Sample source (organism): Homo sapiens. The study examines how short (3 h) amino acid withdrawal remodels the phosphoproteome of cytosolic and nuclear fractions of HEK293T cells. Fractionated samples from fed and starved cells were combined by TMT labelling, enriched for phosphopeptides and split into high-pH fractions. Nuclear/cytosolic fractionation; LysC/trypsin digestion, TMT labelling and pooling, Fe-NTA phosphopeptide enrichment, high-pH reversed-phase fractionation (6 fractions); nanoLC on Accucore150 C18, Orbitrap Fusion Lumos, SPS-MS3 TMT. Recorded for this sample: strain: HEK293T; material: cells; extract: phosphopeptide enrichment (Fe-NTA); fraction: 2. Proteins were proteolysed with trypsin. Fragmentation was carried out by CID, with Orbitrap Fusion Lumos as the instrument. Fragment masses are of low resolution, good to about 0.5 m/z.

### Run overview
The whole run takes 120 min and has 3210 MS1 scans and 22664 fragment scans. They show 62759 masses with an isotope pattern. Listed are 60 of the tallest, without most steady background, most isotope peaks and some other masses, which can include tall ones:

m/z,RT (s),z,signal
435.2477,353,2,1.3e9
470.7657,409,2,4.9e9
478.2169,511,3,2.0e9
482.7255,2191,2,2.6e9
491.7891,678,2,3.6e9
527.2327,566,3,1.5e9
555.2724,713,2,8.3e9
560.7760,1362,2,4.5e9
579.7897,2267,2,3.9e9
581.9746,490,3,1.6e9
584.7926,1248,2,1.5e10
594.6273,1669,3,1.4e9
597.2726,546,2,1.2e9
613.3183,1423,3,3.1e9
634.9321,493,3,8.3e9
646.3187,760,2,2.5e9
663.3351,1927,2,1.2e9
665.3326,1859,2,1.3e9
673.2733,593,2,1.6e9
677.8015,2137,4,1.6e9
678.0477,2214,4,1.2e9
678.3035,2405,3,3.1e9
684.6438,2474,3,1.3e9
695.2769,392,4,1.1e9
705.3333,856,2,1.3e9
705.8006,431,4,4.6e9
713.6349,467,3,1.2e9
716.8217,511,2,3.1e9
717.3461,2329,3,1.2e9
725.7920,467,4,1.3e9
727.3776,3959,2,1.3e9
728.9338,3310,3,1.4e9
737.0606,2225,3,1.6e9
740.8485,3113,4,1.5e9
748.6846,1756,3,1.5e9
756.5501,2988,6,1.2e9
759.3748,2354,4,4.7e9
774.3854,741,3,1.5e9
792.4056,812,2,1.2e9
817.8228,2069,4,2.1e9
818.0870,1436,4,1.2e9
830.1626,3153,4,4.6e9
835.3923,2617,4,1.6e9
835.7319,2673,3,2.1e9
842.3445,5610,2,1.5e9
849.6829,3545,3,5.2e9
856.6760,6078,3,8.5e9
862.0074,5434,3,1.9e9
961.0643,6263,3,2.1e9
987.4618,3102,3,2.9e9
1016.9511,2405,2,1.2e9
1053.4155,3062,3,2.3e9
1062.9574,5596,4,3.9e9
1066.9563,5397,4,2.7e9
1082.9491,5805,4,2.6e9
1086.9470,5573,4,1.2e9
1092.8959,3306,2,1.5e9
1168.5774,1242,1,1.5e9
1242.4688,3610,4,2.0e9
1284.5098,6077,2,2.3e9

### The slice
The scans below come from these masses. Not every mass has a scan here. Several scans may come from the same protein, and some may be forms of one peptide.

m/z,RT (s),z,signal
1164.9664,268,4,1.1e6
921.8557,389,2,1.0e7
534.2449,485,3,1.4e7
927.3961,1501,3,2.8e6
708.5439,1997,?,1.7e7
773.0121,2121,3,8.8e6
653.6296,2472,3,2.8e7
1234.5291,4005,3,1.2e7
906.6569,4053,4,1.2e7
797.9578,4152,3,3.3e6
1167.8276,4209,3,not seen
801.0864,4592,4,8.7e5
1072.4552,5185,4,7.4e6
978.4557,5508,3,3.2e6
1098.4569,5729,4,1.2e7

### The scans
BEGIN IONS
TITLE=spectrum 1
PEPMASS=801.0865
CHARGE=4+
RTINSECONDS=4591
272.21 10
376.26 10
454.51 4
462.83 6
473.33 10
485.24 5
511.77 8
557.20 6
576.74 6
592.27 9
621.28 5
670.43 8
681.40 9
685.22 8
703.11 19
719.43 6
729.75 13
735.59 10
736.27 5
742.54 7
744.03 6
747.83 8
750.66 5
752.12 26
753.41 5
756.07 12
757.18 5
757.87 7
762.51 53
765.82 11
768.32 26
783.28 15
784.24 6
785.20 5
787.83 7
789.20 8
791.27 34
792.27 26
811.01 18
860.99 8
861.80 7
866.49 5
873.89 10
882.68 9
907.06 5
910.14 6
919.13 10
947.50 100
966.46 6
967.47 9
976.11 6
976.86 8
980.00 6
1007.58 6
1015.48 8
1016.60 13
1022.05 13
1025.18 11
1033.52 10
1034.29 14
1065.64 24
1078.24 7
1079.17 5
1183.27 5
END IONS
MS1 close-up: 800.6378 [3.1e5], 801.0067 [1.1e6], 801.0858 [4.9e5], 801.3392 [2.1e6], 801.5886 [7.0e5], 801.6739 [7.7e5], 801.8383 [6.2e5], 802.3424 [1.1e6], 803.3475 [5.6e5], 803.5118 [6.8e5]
What it could be:
  (+229.16)-SVS(+79.97)PVQDLDDDTPPSPAHS(+79.97)DMPYDAR [moderate]
  (+229.16)-SVS(+79.97)PVQDLDDDTPPSPAHSDMPY(+79.97)DAR [very weak]
  (+229.16)-S(+79.97)VSPVQDLDDDTPPSPAHS(+79.97)DMPYDAR [very weak]
Localization is not certain.
Peak identities (top candidate): 762.51 (y13^2+), 791.27 (b13-98^2+ or b12^2+), 752.12 (y6), 811.01 (y14^2+), 1034.29 (y8), 765.82 (y20^3+), 919.13 (y16^2+), 873.89 (y23^3+), 681.40 (b5-98), 882.68 (b15-98^2+), 511.77 (b7^2+), 976.86 (y17^2+), 485.24 (b3-98)

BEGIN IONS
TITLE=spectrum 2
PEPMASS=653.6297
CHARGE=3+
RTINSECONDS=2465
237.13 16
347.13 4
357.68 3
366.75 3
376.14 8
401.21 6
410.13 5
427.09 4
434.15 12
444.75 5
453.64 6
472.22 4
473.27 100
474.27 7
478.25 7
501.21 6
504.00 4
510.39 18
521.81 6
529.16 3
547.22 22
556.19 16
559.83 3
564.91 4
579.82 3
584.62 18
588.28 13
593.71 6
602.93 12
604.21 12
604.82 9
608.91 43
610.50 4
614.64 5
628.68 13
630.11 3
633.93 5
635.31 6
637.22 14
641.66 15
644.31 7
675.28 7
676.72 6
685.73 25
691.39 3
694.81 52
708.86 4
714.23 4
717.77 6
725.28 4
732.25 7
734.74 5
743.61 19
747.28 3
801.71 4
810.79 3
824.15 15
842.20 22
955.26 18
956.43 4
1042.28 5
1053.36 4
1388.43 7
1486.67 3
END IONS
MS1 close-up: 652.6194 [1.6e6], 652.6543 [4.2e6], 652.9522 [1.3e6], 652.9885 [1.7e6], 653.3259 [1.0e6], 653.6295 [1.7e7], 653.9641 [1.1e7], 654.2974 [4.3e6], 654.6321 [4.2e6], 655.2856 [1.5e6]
What it could be:
  (+42.01)-S(+79.97)EGESQTVLSSGSDPK(+229.16) [weak]
  (+42.01)-SEGES(+79.97)QTVLSSGSDPK(+229.16) [very weak]
  (+42.01)-SEGESQT(+79.97)VLSSGSDPK(+229.16) [very weak]
Localization is not certain.
Peak identities (top candidate): 473.27 (y2), 694.81 (b14-98^2+), 842.20 (b8-98), 743.61 (b14^2+ or b15-98^2+), 955.26 (b9-98), 510.39 (y8^2+), 237.13 (y2^2+), 824.15 (b7-17), 637.22 (b13-98^2+), 588.28 (y3), 376.14 (y1), 675.28 (y4), 732.25 (y5), 1388.43 (b14-98), 478.25 (b9-98^2+), 474.27 (y2 iso1), 521.81 (b10-98^2+), 593.71 (b12-98^2+), 501.21 (y8-18^2+), 717.77 (y12^2+), 453.64 (y7^2+), 410.13 (y6^2+), 734.74 (b14-18^2+), 956.43 (b9-98 iso1), 427.09 (b4-98), 610.50 (y10^2+), 1053.36 (b9), 708.86 (y12-18^2+), 714.23 (y5-18), 559.83 (y9^2+), 366.75 (y5^2+), 810.79 (y14^2+)

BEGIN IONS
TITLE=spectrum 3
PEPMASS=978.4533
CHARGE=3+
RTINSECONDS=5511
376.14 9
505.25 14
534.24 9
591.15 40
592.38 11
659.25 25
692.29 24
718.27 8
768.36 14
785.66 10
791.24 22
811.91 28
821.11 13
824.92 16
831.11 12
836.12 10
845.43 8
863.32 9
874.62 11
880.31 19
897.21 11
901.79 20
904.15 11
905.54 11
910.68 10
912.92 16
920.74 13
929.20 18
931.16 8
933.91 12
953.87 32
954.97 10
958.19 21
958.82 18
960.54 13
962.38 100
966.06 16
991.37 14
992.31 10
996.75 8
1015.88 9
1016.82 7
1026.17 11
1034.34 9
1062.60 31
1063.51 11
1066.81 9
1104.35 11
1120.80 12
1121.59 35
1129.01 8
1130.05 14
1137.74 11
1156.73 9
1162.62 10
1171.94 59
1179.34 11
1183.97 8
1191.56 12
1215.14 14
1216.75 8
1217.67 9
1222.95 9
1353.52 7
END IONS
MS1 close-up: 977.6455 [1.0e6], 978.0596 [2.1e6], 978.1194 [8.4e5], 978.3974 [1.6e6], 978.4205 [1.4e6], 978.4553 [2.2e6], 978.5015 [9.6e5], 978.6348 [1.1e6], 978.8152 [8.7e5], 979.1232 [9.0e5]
What it could be:
  (+229.16)-DNSIS(+79.97)PESDVDTASTISLVTGETER isolated at M+1 [strong]
  (+229.16)-DNSISPES(+79.97)DVDTASTISLVTGETER isolated at M+1 [very weak]
Localization is not certain.
Peak identities (top candidate): 962.38 (b16-18^2+), 1171.94 (b20^2+), 591.15 (y5), 1062.60 (b18-18^2+), 811.91 (b13-18^2+), 659.25 (b4), 692.29 (y6), 791.24 (y7), 966.06 (b17-98^2+), 991.37 (y9), 1104.35 (y10), 897.21 (y17^2+), 1137.74 (y21^2+), 992.31 (y9 iso1), 1162.62 (b20-18^2+), 534.24 (y4), 1034.34 (b7-18), 1353.52 (b10)

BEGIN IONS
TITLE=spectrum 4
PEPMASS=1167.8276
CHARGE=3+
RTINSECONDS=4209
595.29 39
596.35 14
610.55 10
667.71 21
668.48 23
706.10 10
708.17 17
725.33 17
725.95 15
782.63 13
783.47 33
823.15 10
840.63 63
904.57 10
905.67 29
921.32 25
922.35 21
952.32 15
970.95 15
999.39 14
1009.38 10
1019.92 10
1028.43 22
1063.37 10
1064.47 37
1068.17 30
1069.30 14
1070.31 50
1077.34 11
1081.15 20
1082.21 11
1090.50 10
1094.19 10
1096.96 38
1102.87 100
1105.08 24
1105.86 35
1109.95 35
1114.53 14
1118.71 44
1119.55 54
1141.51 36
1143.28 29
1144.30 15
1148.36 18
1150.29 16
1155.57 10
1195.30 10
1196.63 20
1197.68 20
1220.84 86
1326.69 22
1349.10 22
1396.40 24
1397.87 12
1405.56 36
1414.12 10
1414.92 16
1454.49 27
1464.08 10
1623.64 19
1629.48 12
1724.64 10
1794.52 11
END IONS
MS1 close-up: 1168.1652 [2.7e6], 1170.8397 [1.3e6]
What it could be:
  (+229.16)-SYDK(+229.16)PAVDDDDEGMET(+79.97)LEEDTEESSR isolated at M+1 [strong]
Peak identities: 840.63 (b11^2+), 595.29 (b3), 1141.51 (y19^2+), 1105.08 (b16-98^2+), 725.33 (b9^2+), 708.17 (y6), 952.32 (y8), 999.39 (b14^2+), 596.35 (b3 iso1), 610.55 (b7^2+), 823.15 (y7), 1063.37 (y9-18 or b15^2+)

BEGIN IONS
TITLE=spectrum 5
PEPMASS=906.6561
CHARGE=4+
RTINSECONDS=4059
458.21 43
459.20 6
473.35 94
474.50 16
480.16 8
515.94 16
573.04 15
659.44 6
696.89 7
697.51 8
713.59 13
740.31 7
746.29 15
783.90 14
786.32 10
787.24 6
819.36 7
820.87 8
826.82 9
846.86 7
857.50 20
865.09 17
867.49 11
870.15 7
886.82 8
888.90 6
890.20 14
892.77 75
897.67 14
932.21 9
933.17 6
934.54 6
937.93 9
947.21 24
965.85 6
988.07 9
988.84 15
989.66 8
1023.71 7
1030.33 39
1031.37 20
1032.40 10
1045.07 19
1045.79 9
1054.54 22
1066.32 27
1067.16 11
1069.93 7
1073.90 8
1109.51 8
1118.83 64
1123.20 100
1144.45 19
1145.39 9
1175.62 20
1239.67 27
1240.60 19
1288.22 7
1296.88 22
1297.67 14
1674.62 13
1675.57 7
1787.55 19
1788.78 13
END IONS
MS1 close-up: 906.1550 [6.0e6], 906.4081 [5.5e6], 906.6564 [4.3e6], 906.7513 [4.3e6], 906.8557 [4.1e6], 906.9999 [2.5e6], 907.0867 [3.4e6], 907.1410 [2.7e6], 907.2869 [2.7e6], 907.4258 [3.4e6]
What it could be:
  (+229.16)-DNDDDQSDK(+229.16)GTY(+79.97)TIELENPNSEEVEAR isolated at M+2 [weak]
  (+229.16)-DNDDDQS(+79.97)DK(+229.16)GTYTIELENPNSEEVEAR isolated at M+2 [very weak]
  (+229.16)-DNDDDQSDK(+229.16)GTYT(+79.97)IELENPNSEEVEAR isolated at M+2 [very weak]
  (+229.16)-DNDDDQSDK(+229.16)GT(+79.97)YTIELENPNSEEVEAR isolated at M+2 [very weak]
Localization is not certain.
Peak identities (top candidate): 1118.83 (b15^2+), 1030.33 (y9), 1239.67 (b17^2+), 1066.32 (y18^2+), 947.21 (b12^2+), 1296.88 (b18^2+), 1031.37 (y9 iso1), 1144.45 (y10), 1045.07 (b14-18^2+), 515.94 (y9^2+), 746.29 (b9^2+), 573.04 (y10^2+), 988.84 (b13-17^2+ or b13-18^2+), 897.67 (y21^3+), 786.32 (b5-18), 1145.39 (y10 iso1), 932.21 (b6), 1109.51 (b15-18^2+), 819.36 (y7), 933.17 (b6 iso1)

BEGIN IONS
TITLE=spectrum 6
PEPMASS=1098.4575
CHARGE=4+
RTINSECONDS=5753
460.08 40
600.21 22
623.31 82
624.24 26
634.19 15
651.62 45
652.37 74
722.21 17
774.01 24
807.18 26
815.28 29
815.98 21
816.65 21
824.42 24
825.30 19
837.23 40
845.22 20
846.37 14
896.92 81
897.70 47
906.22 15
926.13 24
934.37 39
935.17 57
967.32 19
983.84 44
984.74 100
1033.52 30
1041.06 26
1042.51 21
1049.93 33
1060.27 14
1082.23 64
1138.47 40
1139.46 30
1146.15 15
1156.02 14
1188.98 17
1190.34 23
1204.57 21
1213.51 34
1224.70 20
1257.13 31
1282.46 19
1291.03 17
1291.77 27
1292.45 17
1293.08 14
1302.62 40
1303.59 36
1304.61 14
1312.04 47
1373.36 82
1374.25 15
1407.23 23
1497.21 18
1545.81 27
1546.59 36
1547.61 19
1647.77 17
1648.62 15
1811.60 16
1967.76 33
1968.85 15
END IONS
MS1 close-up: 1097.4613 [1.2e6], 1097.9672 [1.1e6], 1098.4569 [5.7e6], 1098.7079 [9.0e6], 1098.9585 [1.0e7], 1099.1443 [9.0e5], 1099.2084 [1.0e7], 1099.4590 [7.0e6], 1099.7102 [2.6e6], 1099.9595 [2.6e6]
What it could be:
  (+229.16)-EIQNMDDNIDETYGVNVQFES(+79.97)DEEEGDEDVYGEVR [strong]
Peak identities: 623.31 (y5), 1138.47 (y10), 1302.62 (b9), 460.08 (y4), 837.23 (y7), 1303.59 (b9 iso1), 1546.59 (b11), 1967.76 (y34-98^2+), 1139.46 (y10 iso1), 1033.52 (y17-18^2+), 624.24 (y5 iso1), 1041.06 (b16^2+), 774.01 (b11^2+), 824.42 (b12^2+), 600.21 (b3), 1042.51 (y17^2+), 845.22 (b5), 1282.46 (y22-17^2+ or y22-18^2+), 1547.61 (b11 iso1), 1291.03 (y22^2+), 1647.77 (b12), 722.21 (y6), 1292.45 (b20^2+), 634.19 (y11^2+), 1648.62 (b12 iso1), 1156.02 (y19^2+)

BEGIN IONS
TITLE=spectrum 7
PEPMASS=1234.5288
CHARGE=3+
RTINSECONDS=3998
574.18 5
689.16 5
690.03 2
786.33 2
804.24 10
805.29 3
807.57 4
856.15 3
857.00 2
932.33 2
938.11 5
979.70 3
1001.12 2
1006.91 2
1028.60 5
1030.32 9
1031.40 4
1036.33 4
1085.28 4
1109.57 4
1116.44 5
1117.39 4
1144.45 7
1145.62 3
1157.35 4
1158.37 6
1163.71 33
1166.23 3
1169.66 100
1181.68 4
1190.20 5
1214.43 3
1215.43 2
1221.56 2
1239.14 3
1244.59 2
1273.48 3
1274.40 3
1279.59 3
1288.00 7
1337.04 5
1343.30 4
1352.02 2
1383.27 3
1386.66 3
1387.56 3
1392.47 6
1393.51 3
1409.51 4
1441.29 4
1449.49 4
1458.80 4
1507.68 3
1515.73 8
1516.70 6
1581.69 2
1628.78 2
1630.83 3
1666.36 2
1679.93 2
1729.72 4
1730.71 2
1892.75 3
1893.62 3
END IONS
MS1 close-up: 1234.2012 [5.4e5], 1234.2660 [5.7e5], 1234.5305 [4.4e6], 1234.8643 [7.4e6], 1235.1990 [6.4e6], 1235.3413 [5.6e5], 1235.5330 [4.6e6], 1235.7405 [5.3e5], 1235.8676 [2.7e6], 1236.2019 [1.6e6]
What it could be:
  (+229.16)-DNDDDQS(+79.97)DK(+229.16)GT(+79.97)YTIELENPNSEEVEAR [weak]
  (+229.16)-DNDDDQS(+79.97)DK(+229.16)GTYT(+79.97)IELENPNSEEVEAR [very weak]
  (+229.16)-DNDDDQS(+79.97)DK(+229.16)GTY(+79.97)TIELENPNSEEVEAR [very weak]
Localization is not certain.
Peak identities (top candidate): 804.24 (b5), 1030.32 (y9), 1144.45 (y10), 1288.00 (b18-98^2+), 1158.37 (b15^2+), 1116.44 (b8-98), 689.16 (b4), 574.18 (b3), 1031.40 (y9 iso1), 1109.57 (b15-98^2+), 1729.72 (y15), 1117.39 (b8-98 iso1), 1449.49 (y22^2+), 1386.66 (y12), 1279.59 (b17^2+), 1214.43 (b8), 1892.75 (y16), 1387.56 (y12 iso1), 1893.62 (y16 iso1), 1166.23 (b16-98^2+), 1145.62 (y10 iso1), 805.29 (b5 iso1), 1273.48 (y11), 1274.40 (y11 iso1), 1244.59 (y19^2+), 690.03 (b4 iso1), 1679.93 (b25-98^2+), 932.33 (b6), 1628.78 (y14), 1730.71 (y15 iso1), 1215.43 (b8 iso1)

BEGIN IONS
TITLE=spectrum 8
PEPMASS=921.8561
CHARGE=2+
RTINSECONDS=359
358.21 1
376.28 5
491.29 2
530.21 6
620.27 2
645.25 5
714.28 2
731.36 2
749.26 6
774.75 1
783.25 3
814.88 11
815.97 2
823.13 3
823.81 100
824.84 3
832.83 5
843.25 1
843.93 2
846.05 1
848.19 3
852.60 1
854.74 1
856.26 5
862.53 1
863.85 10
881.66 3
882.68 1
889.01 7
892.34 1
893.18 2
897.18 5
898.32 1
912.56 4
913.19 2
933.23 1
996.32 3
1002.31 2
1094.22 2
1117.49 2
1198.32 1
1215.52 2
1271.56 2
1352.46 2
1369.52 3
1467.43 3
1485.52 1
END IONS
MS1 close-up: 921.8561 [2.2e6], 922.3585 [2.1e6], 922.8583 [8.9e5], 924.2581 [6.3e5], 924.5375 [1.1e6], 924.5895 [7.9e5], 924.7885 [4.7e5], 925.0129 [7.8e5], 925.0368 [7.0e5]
What it could be:
  (+229.16)-QGDDS(+79.97)S(+79.97)DEEDK(+229.16) [very strong]
Peak identities: 749.26 (y4), 530.21 (b3), 645.25 (b4), 376.28 (y1), 1369.52 (b10-98), 996.32 (b7-98), 1215.52 (y8-98), 620.27 (y3), 714.28 (b5-98), 491.29 (y2)

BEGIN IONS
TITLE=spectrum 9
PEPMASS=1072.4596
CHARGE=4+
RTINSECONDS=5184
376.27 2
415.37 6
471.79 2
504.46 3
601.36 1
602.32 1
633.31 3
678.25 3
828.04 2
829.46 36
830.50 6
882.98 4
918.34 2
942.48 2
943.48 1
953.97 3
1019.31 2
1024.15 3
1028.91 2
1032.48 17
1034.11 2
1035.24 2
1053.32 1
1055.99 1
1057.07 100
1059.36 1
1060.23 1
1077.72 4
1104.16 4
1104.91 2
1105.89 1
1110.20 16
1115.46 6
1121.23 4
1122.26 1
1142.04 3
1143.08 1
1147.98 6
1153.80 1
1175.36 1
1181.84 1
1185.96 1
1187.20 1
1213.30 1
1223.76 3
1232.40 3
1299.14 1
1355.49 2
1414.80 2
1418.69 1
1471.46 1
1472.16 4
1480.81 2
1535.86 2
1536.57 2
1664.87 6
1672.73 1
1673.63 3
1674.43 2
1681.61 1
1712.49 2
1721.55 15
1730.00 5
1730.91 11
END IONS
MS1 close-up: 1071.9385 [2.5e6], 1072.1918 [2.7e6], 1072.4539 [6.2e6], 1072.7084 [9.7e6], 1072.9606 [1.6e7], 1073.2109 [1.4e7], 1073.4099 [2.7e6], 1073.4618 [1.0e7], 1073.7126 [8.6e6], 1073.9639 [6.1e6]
What it could be: unidentified

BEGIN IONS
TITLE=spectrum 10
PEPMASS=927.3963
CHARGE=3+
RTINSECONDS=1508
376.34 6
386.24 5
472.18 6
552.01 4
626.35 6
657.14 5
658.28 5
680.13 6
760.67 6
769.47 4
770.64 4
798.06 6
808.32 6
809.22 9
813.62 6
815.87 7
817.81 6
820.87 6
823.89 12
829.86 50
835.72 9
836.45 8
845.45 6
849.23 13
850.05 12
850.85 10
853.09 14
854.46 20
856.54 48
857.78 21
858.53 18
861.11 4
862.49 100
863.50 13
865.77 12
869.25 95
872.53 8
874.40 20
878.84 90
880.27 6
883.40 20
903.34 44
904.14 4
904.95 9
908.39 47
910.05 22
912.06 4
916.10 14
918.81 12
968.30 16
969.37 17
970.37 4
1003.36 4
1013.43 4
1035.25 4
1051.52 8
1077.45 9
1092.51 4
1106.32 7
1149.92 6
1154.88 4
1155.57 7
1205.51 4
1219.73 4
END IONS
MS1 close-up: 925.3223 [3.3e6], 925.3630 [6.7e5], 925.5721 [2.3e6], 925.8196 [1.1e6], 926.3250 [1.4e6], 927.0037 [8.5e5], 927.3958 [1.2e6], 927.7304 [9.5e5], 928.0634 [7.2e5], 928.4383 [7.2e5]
What it could be:
  (+229.16)-SS(+79.97)PVNNHHS(+79.97)PGQT(+79.97)PTLGQPEAR [moderate]
  (+229.16)-S(+79.97)SPVNNHHS(+79.97)PGQT(+79.97)PTLGQPEAR [very weak]
Localization is not certain.
Peak identities (top candidate): 908.39 (b6), 854.46 (y8-17), 968.30 (y9), 1106.32 (b18-98^2+), 626.35 (b9-98^2+), 472.18 (y4), 386.24 (b2-98), 1013.43 (b16-98^2+)

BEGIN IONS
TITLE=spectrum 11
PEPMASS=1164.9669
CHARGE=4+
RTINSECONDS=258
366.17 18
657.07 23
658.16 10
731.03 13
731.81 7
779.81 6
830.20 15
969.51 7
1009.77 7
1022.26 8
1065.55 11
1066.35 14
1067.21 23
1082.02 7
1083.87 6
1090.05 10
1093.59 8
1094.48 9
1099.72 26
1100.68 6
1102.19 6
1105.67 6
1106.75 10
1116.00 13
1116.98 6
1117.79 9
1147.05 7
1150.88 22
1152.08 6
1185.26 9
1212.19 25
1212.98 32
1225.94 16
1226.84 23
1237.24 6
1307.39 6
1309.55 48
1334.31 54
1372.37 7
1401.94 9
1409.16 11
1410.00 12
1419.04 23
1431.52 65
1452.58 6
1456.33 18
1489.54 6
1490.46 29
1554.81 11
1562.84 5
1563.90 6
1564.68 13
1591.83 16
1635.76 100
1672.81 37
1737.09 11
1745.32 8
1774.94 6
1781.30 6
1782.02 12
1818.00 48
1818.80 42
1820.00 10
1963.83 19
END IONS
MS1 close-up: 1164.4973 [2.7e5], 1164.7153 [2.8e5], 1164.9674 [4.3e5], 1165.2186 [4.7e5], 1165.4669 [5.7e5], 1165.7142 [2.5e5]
What it could be: unknown

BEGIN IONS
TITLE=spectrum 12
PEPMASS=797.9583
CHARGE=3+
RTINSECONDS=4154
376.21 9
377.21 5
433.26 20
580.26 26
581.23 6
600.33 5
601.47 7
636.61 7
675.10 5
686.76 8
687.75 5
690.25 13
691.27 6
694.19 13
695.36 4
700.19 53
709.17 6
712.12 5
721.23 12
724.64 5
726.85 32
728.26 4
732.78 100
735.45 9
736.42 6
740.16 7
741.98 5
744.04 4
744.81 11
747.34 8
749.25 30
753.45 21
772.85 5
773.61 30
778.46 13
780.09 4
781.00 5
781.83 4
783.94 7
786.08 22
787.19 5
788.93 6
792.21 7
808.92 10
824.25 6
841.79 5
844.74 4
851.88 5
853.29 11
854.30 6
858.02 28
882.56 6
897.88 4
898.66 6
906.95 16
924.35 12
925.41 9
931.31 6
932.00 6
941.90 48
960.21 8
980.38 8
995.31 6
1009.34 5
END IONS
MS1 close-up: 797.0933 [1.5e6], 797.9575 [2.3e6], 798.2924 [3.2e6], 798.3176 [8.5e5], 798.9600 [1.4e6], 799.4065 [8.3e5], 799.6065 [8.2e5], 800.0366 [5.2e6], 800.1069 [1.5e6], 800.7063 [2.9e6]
What it could be:
  (+229.16)-FPTDYAS(+79.97)T(+79.97)S(+79.97)EDEFGSNR [strong]
Peak identities: 858.02 (b12-98^2+), 580.26 (y5), 433.26 (y4), 906.95 (b12^2+), 690.25 (b4), 721.23 (y12-98^2+), 924.35 (b6), 853.29 (b5), 376.21 (y3), 581.23 (y5 iso1), 854.30 (b5 iso1), 709.17 (y6), 824.25 (y7), 851.88 (y13^2+)

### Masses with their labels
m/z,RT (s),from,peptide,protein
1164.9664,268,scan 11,not assigned,-
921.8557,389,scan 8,(+229.16)-QGDDS(+79.97)S(+79.97)DEEDK(+229.16),STX4
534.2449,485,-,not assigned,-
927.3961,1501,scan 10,(+229.16)-SS(+79.97)PVNNHHS(+79.97)PGQT(+79.97)PTLGQPEAR (site uncertain),CEP170 (or a close relative)
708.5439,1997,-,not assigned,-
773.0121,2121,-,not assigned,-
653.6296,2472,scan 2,(+42.01)-S(+79.97)EGESQTVLSSGSDPK(+229.16) (site uncertain),NRBP1
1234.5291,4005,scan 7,(+229.16)-DNDDDQS(+79.97)DK(+229.16)GT(+79.97)YTIELENPNSEEVEAR (site uncertain),CEP170
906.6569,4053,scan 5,(+229.16)-DNDDDQSDK(+229.16)GTY(+79.97)TIELENPNSEEVEAR isolated at M+2 (site uncertain),CEP170
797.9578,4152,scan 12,(+229.16)-FPTDYAS(+79.97)T(+79.97)S(+79.97)EDEFGSNR,CEP170
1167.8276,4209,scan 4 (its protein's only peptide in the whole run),(+229.16)-SYDK(+229.16)PAVDDDDEGMET(+79.97)LEEDTEESSR isolated at M+1,PARD3 (rests on one peptide)
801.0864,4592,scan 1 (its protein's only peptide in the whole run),(+229.16)-SVS(+79.97)PVQDLDDDTPPSPAHS(+79.97)DMPYDAR (site uncertain),FOXN3 (rests on one peptide)
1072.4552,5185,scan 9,not assigned,-
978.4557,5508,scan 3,(+229.16)-DNSIS(+79.97)PESDVDTASTISLVTGETER isolated at M+1 (site uncertain),CEP170
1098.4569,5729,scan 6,(+229.16)-EIQNMDDNIDETYGVNVQFES(+79.97)DEEEGDEDVYGEVR,SNRNP200

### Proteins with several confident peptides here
- Scans 3, 5, 7, 10 and 12: 4 peptides of Centrosomal protein of 170 kDa (CEP170, Q5SW79). These scans cover residues 491-517, 926-950, 1233-1249 and 1521-1542 of its 1584 residues. 1 of the peptides could also come from a close relative.